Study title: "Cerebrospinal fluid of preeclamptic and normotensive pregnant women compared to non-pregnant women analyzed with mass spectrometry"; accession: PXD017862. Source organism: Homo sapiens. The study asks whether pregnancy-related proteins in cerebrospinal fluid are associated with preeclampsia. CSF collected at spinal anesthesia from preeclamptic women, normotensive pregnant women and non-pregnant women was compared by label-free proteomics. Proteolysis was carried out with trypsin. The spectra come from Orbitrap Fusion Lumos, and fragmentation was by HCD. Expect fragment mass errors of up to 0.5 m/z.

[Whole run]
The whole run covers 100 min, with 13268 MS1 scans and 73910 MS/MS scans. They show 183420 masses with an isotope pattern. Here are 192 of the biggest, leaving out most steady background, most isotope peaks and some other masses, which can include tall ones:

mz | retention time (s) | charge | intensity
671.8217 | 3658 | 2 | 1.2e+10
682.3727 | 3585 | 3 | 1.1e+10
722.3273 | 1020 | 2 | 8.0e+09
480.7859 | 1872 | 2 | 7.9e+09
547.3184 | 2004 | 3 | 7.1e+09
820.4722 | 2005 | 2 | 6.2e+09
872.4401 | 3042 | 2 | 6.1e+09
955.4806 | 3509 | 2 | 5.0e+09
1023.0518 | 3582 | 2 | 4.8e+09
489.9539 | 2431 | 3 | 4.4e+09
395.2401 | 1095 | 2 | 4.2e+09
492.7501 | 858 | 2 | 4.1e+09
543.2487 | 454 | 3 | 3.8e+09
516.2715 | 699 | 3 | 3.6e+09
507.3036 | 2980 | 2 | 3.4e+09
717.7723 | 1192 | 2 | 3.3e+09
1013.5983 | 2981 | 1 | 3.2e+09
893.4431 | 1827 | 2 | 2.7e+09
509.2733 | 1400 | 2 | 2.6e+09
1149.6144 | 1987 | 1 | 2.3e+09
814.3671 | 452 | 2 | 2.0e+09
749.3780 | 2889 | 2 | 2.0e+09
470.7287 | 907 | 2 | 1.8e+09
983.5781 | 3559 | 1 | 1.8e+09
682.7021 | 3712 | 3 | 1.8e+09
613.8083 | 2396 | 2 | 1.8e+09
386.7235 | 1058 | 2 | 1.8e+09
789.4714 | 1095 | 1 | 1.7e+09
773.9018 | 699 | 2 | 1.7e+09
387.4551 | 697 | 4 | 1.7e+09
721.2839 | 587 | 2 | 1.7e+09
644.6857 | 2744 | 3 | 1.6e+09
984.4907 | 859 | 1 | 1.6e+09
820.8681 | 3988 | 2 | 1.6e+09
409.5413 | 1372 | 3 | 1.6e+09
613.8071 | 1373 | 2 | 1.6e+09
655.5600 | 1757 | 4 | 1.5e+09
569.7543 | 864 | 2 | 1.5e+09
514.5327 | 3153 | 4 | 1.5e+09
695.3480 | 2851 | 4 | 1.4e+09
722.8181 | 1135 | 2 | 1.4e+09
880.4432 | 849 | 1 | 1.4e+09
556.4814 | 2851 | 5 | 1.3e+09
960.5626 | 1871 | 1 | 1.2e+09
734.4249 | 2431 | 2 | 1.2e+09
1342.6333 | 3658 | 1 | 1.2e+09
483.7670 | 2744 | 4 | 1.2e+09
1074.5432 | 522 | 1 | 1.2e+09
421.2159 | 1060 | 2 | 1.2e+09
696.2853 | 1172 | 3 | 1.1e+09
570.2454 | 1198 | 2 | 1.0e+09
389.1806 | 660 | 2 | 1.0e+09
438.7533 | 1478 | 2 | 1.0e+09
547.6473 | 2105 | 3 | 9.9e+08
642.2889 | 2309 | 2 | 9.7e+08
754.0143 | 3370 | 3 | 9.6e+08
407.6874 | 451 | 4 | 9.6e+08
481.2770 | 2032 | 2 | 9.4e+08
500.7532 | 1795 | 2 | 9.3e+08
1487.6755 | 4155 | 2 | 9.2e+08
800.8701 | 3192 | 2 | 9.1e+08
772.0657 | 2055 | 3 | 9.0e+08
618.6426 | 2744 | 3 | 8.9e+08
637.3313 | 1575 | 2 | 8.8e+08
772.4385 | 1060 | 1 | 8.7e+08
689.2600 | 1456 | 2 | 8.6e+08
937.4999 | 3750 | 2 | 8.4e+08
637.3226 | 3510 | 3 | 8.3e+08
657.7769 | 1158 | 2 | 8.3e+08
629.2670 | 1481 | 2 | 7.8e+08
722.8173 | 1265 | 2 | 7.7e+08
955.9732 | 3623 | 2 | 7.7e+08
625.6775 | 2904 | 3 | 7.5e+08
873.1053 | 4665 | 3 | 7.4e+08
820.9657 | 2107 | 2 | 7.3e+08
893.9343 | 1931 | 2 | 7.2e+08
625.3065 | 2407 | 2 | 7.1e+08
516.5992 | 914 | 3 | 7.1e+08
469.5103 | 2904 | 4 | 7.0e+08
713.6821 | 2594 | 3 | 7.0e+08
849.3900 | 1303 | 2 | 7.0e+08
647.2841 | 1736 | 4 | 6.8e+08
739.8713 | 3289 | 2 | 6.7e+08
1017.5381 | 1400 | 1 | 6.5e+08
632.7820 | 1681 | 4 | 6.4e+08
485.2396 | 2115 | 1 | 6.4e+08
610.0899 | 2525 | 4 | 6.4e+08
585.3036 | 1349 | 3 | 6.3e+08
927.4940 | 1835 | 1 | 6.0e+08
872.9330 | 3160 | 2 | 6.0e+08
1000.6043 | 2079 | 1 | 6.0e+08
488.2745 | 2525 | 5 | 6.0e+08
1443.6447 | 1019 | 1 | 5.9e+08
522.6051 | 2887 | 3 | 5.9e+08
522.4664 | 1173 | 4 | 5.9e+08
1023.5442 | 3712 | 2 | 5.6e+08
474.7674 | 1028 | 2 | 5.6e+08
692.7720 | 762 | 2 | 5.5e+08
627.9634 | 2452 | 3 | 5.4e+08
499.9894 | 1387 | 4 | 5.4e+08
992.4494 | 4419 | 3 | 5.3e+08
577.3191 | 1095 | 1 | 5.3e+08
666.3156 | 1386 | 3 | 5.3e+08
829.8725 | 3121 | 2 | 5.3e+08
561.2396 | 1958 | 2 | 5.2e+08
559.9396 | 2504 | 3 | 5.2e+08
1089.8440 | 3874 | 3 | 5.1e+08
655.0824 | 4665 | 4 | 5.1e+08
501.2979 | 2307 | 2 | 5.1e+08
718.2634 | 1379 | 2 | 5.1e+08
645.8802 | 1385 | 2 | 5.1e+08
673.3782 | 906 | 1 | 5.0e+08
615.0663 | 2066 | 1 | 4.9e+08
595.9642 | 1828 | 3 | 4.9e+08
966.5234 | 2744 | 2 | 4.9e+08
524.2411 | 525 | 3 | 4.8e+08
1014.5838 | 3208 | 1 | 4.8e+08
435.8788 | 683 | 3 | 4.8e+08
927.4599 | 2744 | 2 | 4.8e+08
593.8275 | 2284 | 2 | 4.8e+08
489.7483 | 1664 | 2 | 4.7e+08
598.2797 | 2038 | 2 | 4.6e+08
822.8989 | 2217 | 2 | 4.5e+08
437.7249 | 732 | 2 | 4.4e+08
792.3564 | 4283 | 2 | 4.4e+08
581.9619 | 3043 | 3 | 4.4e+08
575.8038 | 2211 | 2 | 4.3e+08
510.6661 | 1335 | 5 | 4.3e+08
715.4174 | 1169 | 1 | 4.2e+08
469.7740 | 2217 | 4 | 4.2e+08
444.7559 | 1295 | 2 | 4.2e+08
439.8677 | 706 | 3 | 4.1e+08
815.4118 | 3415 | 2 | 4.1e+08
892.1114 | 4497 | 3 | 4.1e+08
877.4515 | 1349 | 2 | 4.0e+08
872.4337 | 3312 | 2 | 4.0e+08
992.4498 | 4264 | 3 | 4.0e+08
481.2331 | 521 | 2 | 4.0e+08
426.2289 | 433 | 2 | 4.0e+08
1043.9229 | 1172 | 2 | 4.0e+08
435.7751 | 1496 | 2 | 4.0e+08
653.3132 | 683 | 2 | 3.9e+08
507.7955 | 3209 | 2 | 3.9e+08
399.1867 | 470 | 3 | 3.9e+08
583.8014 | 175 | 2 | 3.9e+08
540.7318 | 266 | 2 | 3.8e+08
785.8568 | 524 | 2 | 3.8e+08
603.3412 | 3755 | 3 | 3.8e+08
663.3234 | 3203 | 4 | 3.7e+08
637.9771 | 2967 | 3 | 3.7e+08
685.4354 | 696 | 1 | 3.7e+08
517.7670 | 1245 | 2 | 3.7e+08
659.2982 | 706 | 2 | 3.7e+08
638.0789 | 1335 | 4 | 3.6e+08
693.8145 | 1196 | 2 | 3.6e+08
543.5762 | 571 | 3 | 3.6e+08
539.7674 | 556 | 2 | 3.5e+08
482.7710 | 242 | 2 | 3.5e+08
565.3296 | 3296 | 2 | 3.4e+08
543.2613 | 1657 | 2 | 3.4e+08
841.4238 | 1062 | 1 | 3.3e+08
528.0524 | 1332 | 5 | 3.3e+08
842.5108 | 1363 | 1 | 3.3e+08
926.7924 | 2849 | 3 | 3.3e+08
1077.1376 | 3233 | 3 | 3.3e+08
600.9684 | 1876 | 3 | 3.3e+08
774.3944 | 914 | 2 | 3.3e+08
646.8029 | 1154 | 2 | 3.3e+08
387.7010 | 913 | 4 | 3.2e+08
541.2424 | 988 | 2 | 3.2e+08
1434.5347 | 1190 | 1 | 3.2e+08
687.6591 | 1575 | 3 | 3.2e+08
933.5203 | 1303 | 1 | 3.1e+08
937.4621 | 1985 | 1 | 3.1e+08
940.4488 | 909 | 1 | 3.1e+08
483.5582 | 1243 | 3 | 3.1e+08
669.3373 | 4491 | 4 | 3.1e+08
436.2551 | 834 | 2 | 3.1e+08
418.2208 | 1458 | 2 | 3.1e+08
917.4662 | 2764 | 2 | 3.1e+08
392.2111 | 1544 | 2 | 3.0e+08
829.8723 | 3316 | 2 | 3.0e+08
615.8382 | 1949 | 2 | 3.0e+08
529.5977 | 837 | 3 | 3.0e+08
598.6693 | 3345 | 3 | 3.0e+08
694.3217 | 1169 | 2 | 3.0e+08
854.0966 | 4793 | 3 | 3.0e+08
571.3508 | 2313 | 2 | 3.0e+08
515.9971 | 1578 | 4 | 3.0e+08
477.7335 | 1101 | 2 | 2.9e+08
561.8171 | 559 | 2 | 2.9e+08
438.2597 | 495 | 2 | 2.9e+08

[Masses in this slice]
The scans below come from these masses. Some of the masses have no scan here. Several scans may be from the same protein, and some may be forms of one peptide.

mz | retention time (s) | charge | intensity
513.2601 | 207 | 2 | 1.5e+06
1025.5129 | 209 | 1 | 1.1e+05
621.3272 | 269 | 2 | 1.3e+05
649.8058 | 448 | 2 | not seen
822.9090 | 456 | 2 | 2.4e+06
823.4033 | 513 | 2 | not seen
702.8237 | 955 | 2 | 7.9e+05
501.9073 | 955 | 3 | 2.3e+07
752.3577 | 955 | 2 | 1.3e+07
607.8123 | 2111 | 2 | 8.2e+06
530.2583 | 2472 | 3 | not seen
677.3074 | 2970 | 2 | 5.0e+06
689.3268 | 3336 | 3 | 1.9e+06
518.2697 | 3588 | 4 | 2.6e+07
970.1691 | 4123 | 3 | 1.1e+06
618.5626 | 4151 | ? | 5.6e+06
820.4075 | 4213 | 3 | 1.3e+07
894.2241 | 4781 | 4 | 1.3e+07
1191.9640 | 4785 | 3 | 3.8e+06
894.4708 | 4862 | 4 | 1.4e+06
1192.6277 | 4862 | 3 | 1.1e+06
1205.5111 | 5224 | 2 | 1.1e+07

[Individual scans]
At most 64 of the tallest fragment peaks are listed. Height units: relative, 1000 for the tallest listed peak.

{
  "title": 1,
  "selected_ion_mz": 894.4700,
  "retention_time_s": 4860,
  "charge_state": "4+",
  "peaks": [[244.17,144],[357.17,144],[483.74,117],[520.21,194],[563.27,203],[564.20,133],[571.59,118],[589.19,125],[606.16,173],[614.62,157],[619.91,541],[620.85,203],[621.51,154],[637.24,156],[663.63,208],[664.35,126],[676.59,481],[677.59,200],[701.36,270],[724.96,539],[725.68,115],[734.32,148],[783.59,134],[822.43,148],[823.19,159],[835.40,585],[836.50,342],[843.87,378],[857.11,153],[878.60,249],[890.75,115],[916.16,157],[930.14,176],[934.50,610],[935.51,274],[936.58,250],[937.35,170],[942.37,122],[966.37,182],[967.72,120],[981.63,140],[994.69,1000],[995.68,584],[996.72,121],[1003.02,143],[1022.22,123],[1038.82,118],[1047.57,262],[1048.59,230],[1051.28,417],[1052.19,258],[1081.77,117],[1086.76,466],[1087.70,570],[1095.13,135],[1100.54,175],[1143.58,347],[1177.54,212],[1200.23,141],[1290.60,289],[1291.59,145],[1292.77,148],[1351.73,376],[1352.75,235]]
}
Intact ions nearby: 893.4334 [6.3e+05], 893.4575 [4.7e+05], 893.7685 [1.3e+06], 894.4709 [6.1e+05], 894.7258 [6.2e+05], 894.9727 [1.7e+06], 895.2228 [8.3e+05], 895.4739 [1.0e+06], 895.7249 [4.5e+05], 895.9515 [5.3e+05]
Best match: SGNTFRPEVHLLPPPSEELALNELVTLTC[+57.0215]LAR[+0.9840] - unlikely
Source protein: Immunoglobulin heavy constant alpha 1 (IGHA1, P01876) (or a close relative), if the peptide is right
What each peak is: y(4) 520.21, b(10)²⁺ 563.27, b(11)²⁺ 619.91, b(18)³⁺ 663.63, b(12)²⁺ 676.59, b(19)³⁺ 701.36, b(13)²⁺ or b(20)³⁺ 724.96, y(6) 734.32, y(7) 835.40, y(7)+i 836.50, b(23)³⁺ 843.87, b(17)²⁺ 930.14, y(8) 934.50, y(8)+i 935.51, b(18)²⁺ 994.69, y(9) 1047.57, b(19)²⁺ 1051.28, b(20)²⁺ 1086.76, b(21)²⁺ 1143.58, b(22)²⁺ 1200.23, y(11) 1290.60, y(11)+i 1291.59, b(12) 1351.73, b(12)+i 1352.75

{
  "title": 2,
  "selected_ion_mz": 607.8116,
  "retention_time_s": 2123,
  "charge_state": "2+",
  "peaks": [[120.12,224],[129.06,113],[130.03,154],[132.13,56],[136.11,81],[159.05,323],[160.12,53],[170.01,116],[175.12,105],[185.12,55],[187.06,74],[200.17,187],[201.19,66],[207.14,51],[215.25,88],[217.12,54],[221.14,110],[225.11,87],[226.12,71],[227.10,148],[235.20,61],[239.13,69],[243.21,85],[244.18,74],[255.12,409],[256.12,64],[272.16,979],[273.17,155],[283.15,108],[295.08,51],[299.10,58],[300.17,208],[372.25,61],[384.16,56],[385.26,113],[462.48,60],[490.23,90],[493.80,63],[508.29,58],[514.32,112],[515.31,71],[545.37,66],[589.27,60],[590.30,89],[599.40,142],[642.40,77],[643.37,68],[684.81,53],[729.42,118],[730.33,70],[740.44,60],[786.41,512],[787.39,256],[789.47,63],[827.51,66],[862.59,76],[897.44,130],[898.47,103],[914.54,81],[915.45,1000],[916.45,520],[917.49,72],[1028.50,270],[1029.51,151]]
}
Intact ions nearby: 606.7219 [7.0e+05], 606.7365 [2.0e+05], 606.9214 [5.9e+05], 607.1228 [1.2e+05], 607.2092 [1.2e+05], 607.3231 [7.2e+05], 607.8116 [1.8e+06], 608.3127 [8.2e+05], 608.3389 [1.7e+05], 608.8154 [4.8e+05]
Best match: WLQ[+0.9840]GSQELPR - likely; alternatively WLQGSQ[+0.9840]ELPR - unlikely
Localization is not certain.
Source protein: Immunoglobulin heavy constant alpha 1 (IGHA1, P01876) (or a close relative)
What each peak is (top candidate): y(1) 175.12, y(2)-NH3 255.12, y(2) or a(2) 272.16, b(2)-NH3 283.15, b(2) 300.17, y(3) 385.26, y(4) 514.32, y(5) 642.40, y(6) 729.42, y(6)+i 730.33, y(7) 786.41, y(7)+i 787.39, y(8)-H2O 897.44, y(8) 915.45, y(8)+i 916.45, y(9) 1028.50, y(9)+i 1029.51

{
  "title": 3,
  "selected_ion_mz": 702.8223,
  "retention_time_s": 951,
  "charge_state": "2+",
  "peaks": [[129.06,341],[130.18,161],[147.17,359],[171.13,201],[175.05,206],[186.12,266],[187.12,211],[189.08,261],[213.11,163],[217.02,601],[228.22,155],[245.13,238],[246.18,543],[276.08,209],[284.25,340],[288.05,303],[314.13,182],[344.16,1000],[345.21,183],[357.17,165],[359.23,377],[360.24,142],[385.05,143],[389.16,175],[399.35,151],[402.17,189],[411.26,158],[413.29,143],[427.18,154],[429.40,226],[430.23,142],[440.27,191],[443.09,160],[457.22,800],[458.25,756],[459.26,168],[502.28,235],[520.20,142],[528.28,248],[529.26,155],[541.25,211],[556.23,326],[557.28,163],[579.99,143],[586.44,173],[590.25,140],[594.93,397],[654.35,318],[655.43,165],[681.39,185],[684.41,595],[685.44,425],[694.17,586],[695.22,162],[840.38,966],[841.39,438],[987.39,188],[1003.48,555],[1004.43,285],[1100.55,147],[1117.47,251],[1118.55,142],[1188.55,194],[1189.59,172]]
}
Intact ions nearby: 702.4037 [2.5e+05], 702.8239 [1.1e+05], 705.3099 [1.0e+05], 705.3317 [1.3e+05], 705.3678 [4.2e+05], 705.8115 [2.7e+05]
Best match: TDANYGELQEHK - confident
Source protein: V-set and transmembrane domain-containing protein 2A (VSTM2A, Q8TAG5)
What each peak is: y(1)-H2O 129.06, y(1) 147.17, a(2) 189.08, b(2) 217.02, y(2) 284.25, b(3) 288.05, b(4)-NH3 385.05, b(4) 402.17, y(3) 413.29, y(8)²⁺ 502.28, y(4) 541.25, y(10)²⁺ 594.93, y(5) 654.35, y(5)+i 655.43, parent-H2O²⁺ 694.17, y(7) 840.38, y(7)+i 841.39, y(8) 1003.48, y(8)+i 1004.43, y(9) 1117.47, y(9)+i 1118.55, y(10) 1188.55, y(10)+i 1189.59

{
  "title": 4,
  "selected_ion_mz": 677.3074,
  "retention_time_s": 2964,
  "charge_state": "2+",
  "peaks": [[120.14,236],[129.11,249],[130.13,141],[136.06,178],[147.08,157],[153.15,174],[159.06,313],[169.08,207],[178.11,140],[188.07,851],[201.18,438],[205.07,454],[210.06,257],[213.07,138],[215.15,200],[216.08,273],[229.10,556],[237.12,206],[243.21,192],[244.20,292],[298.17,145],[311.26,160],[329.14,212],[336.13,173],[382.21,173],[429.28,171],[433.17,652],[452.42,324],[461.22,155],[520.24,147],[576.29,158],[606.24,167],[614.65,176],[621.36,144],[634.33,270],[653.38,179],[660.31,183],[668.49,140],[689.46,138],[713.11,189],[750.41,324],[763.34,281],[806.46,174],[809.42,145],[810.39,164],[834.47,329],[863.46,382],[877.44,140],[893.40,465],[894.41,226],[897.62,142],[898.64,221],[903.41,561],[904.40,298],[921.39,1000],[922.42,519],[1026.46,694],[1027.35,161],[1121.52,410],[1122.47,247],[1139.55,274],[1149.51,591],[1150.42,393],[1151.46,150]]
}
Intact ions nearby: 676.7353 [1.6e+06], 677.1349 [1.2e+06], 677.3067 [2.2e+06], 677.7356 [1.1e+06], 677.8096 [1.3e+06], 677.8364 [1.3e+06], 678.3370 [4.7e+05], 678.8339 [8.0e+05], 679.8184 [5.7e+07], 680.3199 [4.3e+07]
Best match: RMQAFEASPMW - confident
Source protein: V-set and transmembrane domain-containing protein 2A (VSTM2A, Q8TAG5)
What each peak is: imm(F) 120.14, a(1) 129.11, imm(W) 159.06, y(1) 205.07, y(2) 336.13, b(6)²⁺ 382.21, y(3) 433.17, y(4) 520.24, b(5) 634.33, parent-H2O²⁺ 668.49, b(6) 763.34, b(7) 834.47, b(8)-H2O 903.41, b(8) 921.39, b(8)+i 922.42, b(10) 1149.51, b(10)+i 1150.42

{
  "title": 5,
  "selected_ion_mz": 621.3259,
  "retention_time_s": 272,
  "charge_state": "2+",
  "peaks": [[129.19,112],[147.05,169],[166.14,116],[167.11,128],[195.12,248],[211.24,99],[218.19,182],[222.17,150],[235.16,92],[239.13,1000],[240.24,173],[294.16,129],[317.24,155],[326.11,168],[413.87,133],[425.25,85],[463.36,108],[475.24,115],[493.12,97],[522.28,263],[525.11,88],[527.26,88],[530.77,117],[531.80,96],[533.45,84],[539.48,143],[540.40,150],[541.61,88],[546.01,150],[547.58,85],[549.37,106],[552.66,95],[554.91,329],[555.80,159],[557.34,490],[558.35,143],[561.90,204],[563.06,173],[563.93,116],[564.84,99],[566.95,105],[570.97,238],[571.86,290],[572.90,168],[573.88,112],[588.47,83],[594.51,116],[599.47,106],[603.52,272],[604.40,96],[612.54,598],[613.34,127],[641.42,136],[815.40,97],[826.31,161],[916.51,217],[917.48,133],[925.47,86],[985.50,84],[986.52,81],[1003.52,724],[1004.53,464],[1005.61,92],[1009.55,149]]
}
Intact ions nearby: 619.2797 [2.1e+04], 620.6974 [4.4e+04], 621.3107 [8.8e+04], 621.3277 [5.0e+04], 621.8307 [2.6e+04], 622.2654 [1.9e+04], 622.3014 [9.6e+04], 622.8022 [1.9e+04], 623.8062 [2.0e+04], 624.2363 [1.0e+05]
Best match: THSTSSPQVVAK - confident
Source protein: V-set and transmembrane domain-containing protein 2A (VSTM2A, Q8TAG5)
What each peak is: y(1) 147.05, y(2) 218.19, b(2) 239.13, y(3) 317.24, b(3) 326.11, y(5)-NH3 527.26, y(11)²⁺ 570.97, parent-H2O²⁺ 612.54, y(6) 641.42, y(8) 815.40, b(8) 826.31, y(9) 916.51, y(9)+i 917.48, b(9) 925.47, y(10)-H2O 985.50, y(10) 1003.52, y(10)+i 1004.53

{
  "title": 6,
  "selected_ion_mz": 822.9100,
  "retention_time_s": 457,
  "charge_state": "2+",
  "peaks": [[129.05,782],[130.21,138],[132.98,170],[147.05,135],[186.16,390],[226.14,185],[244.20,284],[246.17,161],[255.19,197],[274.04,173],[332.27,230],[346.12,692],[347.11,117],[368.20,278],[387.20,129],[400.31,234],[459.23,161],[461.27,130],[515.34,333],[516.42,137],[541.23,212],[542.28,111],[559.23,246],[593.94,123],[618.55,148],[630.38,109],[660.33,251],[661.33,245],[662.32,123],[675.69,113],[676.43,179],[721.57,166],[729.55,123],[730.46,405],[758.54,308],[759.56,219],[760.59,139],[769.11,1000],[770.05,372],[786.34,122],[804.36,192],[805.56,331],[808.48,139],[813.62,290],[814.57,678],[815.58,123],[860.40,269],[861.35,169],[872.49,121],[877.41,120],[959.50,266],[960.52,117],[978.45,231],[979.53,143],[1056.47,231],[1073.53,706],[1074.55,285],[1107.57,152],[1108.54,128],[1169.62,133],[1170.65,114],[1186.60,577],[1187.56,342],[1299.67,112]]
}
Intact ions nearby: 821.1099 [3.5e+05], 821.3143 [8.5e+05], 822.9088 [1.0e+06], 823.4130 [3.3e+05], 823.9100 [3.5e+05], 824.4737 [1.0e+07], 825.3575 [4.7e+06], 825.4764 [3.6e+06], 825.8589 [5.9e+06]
Best match: GQC[+57.0215]IINSNKDDRPK - confident
Source protein: Afamin (AFM, P43652)
What each peak is: y(1)-H2O 129.05, y(1) 147.05, b(2) 186.16, y(2)-H2O 226.14, y(2) 244.20, b(3) 346.12, y(3) 400.31, b(4) 459.23, y(4) 515.34, y(4)+i 516.42, y(10)²⁺ 593.94, y(5) 630.38, y(12)²⁺ 730.46, y(6) 758.54, y(7) 872.49, y(8) 959.50, y(8)+i 960.52, y(9) 1073.53, y(9)+i 1074.55, y(10)-NH3 1169.62, y(10)-NH3+i 1170.65, y(10) 1186.60, y(10)+i 1187.56, y(11) 1299.67

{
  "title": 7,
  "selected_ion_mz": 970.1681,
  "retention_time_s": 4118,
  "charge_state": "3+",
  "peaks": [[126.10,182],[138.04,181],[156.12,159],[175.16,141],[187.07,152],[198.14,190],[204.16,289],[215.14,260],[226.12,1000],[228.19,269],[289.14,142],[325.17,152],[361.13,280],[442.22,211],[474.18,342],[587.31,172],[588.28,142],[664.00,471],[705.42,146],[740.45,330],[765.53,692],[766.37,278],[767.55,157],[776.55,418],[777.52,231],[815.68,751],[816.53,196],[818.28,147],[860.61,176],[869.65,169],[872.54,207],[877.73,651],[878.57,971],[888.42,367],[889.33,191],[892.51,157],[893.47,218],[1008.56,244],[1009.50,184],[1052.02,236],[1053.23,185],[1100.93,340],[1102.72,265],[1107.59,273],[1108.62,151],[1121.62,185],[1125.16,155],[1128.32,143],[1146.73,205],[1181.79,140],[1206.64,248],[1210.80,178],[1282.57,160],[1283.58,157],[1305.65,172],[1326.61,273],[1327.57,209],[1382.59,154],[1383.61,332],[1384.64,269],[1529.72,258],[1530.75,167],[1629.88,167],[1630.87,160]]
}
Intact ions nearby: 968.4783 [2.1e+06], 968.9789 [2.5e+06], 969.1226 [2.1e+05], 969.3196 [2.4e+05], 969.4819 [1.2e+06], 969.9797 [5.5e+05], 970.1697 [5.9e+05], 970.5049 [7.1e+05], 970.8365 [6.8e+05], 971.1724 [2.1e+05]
Best match: ESLC[+57.0215]GASTSC[+57.0215]LLPVQVVTEHPLELIR - probable
Source protein: Protocadherin gamma-C5 (PCDHGC5, Q9Y5F6)
What each peak is: y(1) 175.16, b(7) 705.42, y(6) 740.45, y(14)²⁺ 815.68, y(23)³⁺ or y(7)-NH3 860.61, y(7) 877.73, b(9) 893.47, y(17)²⁺ 1008.56, y(18)²⁺ 1052.02, y(19)²⁺ 1102.72, y(9) 1107.59, y(9)+i 1108.62, y(21)²⁺ 1181.79, y(10) 1206.64, y(11) 1305.65, y(14) 1629.88, y(14)+i 1630.87

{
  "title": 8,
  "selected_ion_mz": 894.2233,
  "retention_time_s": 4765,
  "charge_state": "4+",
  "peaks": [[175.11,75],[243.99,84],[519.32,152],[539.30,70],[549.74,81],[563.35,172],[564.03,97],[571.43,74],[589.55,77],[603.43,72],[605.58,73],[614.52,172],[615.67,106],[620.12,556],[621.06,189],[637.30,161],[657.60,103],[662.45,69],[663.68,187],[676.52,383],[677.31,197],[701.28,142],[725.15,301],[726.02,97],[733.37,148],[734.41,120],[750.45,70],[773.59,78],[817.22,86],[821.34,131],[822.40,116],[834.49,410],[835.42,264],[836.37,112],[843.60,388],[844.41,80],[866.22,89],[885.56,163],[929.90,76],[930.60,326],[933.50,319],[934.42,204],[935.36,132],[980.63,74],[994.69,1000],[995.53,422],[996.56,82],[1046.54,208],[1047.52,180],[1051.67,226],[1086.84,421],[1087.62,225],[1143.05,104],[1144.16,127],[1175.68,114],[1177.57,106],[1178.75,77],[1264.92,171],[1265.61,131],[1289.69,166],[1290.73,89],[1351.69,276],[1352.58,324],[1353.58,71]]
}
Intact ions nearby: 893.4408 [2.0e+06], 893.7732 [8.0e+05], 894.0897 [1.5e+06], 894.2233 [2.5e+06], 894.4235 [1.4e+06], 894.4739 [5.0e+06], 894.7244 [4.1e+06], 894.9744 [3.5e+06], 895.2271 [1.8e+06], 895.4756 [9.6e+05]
Best match: SGNTFRPEVHLLPPPSEELALNELVTLTC[+57.0215]LAR - confident
Source protein: Immunoglobulin heavy constant alpha 1 (IGHA1, P01876) (or a close relative)
What each peak is: y(1) 175.11, y(4) 519.32, b(10)²⁺ 563.35, y(5)-NH3 603.43, y(5) or b(11)²⁺ 620.12, b(12)²⁺ 676.52, b(19)³⁺ 701.28, b(13)²⁺ or b(20)³⁺ 725.15, y(6) 733.37, b(14)²⁺ 773.59, y(7) 834.49, y(7)+i 835.42, b(23)³⁺ 843.60, b(17)²⁺ 929.90, y(8) 933.50, y(8)+i 934.42, b(18)²⁺ 994.69, y(9) 1046.54, b(20)²⁺ 1086.84, b(21)²⁺ 1143.05, y(30)³⁺ 1144.16, y(10) 1175.68, b(23)²⁺ 1264.92, y(11) 1289.69, y(11)+i 1290.73, b(12) 1351.69

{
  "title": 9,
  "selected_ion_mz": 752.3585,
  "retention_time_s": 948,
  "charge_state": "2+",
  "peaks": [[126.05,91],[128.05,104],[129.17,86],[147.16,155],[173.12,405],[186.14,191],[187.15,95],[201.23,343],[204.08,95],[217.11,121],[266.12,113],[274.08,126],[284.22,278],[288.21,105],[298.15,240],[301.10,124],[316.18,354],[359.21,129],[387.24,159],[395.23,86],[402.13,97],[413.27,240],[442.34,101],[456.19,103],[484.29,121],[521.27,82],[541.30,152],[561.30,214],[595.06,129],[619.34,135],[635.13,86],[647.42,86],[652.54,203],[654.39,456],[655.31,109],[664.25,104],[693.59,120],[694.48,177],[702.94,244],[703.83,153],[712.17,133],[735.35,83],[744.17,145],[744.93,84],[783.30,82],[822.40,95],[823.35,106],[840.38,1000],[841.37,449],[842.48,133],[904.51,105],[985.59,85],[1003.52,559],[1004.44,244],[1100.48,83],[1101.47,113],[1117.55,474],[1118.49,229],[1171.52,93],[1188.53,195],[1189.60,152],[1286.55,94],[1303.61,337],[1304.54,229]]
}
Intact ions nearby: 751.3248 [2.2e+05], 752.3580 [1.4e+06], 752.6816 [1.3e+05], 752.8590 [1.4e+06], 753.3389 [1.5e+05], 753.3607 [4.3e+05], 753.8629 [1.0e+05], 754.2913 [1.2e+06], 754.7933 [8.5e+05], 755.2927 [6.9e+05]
Compared with scan 3, this peptide measures about 99.07 Da heavier. The two peak together, so the shorter may have broken off the longer in the ion source. The peaks in common include that scan's y(3), y(4), y(5), y(7), y(8), y(9), y(10) and y(10)²⁺. Shifted by that mass: that scan's b(2) to 316.18 (b(3) here), b(3) to 387.24 (b(4) here).
Best match: VTDANYGELQEHK - confident
Source protein: V-set and transmembrane domain-containing protein 2A (VSTM2A, Q8TAG5)
What each peak is: y(1) 147.16, a(2) 173.12, b(2) 201.23, y(2)-H2O 266.12, y(2) 284.22, a(3) 288.21, b(3)-H2O 298.15, b(3) 316.18, a(4) 359.21, b(4) 387.24, y(3)-H2O 395.23, y(3) 413.27, b(5)-NH3 484.29, y(4) 541.30, y(10)²⁺ 595.06, y(11)²⁺ 652.54, y(5) 654.39, y(5)+i 655.31, b(6) 664.25, y(12)²⁺ 702.94, y(6) 783.30, y(7)-H2O or a(8) 822.40, y(7) 840.38, y(7)+i 841.37, y(8) 1003.52, y(8)+i 1004.44, y(9)-NH3 1100.48, y(9) 1117.55, y(9)+i 1118.49, y(10) 1188.53, y(10)+i 1189.60, y(11)-NH3 1286.55, y(11) 1303.61, y(11)+i 1304.54

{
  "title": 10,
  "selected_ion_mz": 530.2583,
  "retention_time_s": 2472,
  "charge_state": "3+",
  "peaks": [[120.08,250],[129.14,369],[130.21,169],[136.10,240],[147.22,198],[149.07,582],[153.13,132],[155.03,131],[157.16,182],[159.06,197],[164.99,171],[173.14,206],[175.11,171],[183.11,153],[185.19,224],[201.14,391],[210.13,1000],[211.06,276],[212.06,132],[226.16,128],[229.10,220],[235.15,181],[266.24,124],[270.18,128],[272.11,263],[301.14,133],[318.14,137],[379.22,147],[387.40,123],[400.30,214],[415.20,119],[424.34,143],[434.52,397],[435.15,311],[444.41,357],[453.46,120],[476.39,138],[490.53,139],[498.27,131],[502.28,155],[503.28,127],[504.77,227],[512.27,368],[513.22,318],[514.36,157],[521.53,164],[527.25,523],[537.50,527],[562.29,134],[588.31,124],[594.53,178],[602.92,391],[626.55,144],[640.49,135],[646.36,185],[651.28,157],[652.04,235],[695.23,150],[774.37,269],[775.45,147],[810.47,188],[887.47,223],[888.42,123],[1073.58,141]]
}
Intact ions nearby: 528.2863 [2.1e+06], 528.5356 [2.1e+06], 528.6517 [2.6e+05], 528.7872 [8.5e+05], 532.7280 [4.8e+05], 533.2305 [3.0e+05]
Best match: EASPMWLQDMKPR - confident
Source protein: V-set and transmembrane domain-containing protein 2A (VSTM2A, Q8TAG5)
What each peak is: imm(W) 159.06, a(2) 173.14, y(1) 175.11, b(2)-H2O 183.11, b(2) 201.14, y(4)²⁺ 266.24, y(2) 272.11, y(3) 400.30, y(10)³⁺ 434.52, y(7)²⁺ 444.41, y(8)²⁺ 537.50, y(9)²⁺ 602.92, y(5) 646.36, y(10)²⁺ 651.28, y(6) 774.37, y(6)+i 775.45, y(7) 887.47, y(7)+i 888.42, y(8) 1073.58

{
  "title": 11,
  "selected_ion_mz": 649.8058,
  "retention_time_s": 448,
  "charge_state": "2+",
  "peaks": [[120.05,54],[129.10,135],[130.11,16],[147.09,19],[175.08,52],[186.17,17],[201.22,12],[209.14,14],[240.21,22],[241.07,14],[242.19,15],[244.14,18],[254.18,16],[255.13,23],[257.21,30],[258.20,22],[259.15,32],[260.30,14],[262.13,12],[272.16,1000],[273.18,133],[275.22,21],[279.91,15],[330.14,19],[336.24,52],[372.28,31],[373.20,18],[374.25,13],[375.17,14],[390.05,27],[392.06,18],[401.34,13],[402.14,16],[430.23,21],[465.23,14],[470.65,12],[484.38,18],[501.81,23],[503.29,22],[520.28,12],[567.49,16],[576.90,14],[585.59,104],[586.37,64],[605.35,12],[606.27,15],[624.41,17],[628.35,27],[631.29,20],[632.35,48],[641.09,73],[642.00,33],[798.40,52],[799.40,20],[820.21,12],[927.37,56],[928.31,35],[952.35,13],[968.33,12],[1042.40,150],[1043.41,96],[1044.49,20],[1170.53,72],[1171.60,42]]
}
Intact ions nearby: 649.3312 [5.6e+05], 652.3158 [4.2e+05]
Best match: unidentified

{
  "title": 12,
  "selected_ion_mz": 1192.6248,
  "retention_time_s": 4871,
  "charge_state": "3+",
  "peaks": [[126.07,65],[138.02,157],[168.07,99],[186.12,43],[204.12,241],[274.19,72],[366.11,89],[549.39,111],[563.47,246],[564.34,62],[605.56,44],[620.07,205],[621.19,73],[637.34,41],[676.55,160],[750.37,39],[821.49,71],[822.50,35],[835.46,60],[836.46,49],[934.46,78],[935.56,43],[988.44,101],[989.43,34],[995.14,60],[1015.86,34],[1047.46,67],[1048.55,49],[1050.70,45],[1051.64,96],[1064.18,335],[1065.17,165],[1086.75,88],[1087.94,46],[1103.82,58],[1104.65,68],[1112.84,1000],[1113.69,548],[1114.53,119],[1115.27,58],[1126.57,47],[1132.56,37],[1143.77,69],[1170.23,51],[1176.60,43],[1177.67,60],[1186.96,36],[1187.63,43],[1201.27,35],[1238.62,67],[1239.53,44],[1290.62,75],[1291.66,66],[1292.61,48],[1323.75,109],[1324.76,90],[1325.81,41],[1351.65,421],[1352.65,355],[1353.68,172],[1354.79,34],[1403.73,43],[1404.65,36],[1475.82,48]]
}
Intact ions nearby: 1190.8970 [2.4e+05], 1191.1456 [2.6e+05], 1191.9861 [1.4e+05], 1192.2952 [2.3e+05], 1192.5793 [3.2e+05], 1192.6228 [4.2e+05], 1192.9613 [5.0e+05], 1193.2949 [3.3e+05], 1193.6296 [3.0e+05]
Best match: unknown

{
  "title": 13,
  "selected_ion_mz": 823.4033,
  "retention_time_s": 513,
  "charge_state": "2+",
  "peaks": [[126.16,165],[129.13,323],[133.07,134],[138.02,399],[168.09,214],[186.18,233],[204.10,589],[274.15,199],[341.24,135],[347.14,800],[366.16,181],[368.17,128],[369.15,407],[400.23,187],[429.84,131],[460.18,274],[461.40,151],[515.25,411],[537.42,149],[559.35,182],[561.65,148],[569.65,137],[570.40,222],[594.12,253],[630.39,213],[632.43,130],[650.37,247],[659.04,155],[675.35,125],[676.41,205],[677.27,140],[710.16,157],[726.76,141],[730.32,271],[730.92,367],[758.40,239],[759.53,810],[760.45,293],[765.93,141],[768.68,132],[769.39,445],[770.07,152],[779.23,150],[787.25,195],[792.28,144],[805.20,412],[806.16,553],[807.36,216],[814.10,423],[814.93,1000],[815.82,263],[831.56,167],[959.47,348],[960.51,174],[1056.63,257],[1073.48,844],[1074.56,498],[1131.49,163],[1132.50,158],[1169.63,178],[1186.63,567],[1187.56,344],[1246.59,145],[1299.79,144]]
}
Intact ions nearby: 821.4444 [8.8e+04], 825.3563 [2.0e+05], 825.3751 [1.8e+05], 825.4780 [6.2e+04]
Compared with scan 6, this peptide measures about 0.99 Da heavier. Shared peaks include scan 6's y(4), y(5), y(6), y(8), y(9), y(10), y(11) and y(12)²⁺.
Best match: GQ[+0.9840]C[+57.0215]IINSNKDDRPK - confident
Source protein: Afamin (AFM, P43652)
What each peak is: y(1)-H2O 129.13, b(3) 347.14, y(3) 400.23, b(4) 460.18, y(4) 515.25, y(9)²⁺ 537.42, y(5) 630.39, y(11)²⁺ 650.37, y(12)²⁺ 730.32, y(6) 758.40, parent-H2O²⁺ 814.10, y(8) 959.47, y(8)+i 960.51, y(9) 1073.48, y(9)+i 1074.56, b(10) 1131.49, y(10)-NH3 1169.63, y(10) 1186.63, y(10)+i 1187.56, b(11) 1246.59, y(11) 1299.79

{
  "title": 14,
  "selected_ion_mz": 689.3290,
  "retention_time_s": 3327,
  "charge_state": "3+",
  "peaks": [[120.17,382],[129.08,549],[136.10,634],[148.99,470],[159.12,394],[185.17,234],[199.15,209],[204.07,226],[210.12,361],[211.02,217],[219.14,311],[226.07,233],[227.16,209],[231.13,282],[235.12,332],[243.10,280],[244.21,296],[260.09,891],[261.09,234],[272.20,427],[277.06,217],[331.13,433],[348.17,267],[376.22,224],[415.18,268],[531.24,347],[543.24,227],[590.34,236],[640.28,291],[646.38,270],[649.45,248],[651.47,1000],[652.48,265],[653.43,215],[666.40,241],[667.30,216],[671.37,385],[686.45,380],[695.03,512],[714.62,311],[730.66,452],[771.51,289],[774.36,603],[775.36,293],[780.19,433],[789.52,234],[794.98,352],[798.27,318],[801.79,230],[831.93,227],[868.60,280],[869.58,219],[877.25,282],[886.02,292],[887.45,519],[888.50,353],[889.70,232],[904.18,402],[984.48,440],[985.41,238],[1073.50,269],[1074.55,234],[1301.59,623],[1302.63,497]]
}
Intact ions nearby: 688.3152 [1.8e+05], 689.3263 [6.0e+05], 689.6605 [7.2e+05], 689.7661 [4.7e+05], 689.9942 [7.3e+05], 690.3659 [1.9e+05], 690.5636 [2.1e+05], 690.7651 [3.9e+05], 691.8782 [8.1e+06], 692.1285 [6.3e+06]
Against scan 10, the neutral mass is about 477.21 Da heavier. The peaks in common include that scan's y(2), y(5), y(6), y(7), y(8) and y(10)²⁺.
Best match: MQAFEASPMWLQDMKPR - confident
Source protein: V-set and transmembrane domain-containing protein 2A (VSTM2A, Q8TAG5)
What each peak is: imm(F) 120.17, imm(W) 159.12, b(2)-NH3 243.10, b(2) 260.09, y(2) 272.20, b(3) 331.13, y(4) 531.24, b(10)²⁺ 590.34, y(5) 646.38, y(10)²⁺ 651.47, y(11)²⁺ 695.03, y(12)²⁺ 730.66, y(6) 774.36, y(6)+i 775.36, y(13)²⁺ 794.98, y(14)²⁺ 868.60, y(7) 887.45, y(7)+i 888.50, y(15)²⁺ 904.18, y(8) 1073.50, y(10) 1301.59, y(10)+i 1302.63

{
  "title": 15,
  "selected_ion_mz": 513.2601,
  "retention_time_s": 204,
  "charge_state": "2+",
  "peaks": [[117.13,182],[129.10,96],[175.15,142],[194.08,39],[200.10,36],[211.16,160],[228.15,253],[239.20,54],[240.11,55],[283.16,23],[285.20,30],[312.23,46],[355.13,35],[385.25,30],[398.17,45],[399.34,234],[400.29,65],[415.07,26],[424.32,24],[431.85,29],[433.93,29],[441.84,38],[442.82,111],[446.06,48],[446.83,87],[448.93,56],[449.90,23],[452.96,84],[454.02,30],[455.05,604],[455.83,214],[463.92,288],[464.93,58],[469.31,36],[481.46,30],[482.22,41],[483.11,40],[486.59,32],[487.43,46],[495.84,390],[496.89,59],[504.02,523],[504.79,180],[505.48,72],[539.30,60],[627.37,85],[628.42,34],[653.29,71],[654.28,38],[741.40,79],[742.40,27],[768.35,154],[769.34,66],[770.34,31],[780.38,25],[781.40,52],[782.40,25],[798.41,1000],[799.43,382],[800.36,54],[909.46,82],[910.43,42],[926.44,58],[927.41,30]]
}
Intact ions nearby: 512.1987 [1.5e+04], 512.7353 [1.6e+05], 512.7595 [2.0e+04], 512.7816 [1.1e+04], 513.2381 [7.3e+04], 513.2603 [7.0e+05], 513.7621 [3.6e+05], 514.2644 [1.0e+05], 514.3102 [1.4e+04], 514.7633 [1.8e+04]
Best match: VQGNDISHR - confident
Source protein: V-set and transmembrane domain-containing protein 2B (VSTM2B, A6NLU5)
What each peak is: y(1) 175.15, a(2) 200.10, b(2)-NH3 211.16, b(2) 228.15, b(3) 285.20, y(2) 312.23, y(3) 399.34, y(3)+i 400.29, y(8)-H2O²⁺ 455.05, y(8)²⁺ 463.92, parent-H2O²⁺ 504.02, y(5) or b(6) 627.37, y(6) 741.40, y(6)+i 742.40, y(7)-H2O 780.38, y(7)-NH3 781.40, y(7)-NH3+i 782.40, y(7) 798.41, y(7)+i 799.43, y(8)-NH3 909.46, y(8)-NH3+i 910.43, y(8) 926.44, y(8)+i 927.41

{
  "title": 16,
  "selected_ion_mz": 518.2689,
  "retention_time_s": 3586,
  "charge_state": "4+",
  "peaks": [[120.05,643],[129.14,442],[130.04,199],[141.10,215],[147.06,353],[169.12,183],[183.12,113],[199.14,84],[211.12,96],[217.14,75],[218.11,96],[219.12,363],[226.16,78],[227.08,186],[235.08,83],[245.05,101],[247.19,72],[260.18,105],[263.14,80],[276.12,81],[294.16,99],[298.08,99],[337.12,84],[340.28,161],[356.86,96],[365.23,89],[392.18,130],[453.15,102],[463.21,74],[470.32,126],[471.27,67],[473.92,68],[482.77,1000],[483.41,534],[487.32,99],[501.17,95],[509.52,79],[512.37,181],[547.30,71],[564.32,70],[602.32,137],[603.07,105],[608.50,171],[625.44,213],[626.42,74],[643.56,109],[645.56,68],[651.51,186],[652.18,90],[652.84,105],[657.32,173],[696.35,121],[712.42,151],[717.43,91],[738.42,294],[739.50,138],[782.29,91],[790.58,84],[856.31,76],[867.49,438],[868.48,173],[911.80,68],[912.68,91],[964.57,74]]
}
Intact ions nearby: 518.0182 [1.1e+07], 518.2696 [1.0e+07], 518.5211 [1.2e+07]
Best match: LVVADREEVEQEADNILK - likely
What each peak is: y(1)-H2O 129.14, y(1) 147.06, y(2) 260.18, b(3)-H2O 294.16, b(4)-H2O 365.23, b(7)²⁺ 392.18, y(4)-NH3 or a(5) 470.32, y(4) 487.32, y(5) 602.32

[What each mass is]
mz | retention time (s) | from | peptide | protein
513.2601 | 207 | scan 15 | VQGNDISHR | VSTM2B
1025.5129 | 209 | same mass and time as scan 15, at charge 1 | VQGNDISHR | VSTM2B
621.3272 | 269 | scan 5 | THSTSSPQVVAK | VSTM2A
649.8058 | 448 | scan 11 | unassigned | -
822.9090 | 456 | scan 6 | GQC[+57.0215]IINSNKDDRPK | AFM
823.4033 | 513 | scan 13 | GQ[+0.9840]C[+57.0215]IINSNKDDRPK | AFM
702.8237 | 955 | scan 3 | TDANYGELQEHK | VSTM2A
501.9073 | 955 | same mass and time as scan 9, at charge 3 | VTDANYGELQEHK | VSTM2A
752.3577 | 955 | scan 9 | VTDANYGELQEHK | VSTM2A
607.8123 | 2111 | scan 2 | WLQ[+0.9840]GSQELPR (site uncertain) | IGHA1 (or a close relative)
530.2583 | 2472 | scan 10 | EASPMWLQDMKPR | VSTM2A
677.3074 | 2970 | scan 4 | RMQAFEASPMW | VSTM2A
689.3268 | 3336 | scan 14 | MQAFEASPMWLQDMKPR | VSTM2A
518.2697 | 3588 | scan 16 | LVVADREEVEQEADNILK (uncertain) | -
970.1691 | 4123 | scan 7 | ESLC[+57.0215]GASTSC[+57.0215]LLPVQVVTEHPLELIR | PCDHGC5
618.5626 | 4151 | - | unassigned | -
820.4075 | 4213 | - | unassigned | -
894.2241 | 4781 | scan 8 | SGNTFRPEVHLLPPPSEELALNELVTLTC[+57.0215]LAR | IGHA1 (or a close relative)
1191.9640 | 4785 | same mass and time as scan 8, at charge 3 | SGNTFRPEVHLLPPPSEELALNELVTLTC[+57.0215]LAR | IGHA1 (or a close relative)
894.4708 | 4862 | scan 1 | SGNTFRPEVHLLPPPSEELALNELVTLTC[+57.0215]LAR[+0.9840] (only a guess) | IGHA1 (or a close relative), if the peptide is right
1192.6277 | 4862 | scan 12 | unassigned | -
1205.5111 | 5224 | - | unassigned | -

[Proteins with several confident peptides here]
- Scans 2 and 8: 2 peptides of Immunoglobulin heavy constant alpha 1 (IGHA1, P01876). These scans cover residues 222-253 and 264-273 of its 398 residues. Each could also come from a close relative. Scan 1 may belong here too.
- Scans 3, 4, 5, 9, 10 and 14: 6 peptides of V-set and transmembrane domain-containing protein 2A (VSTM2A, Q8TAG5). These scans cover residues 129-141, 156-173 and 192-203 of its 236 residues.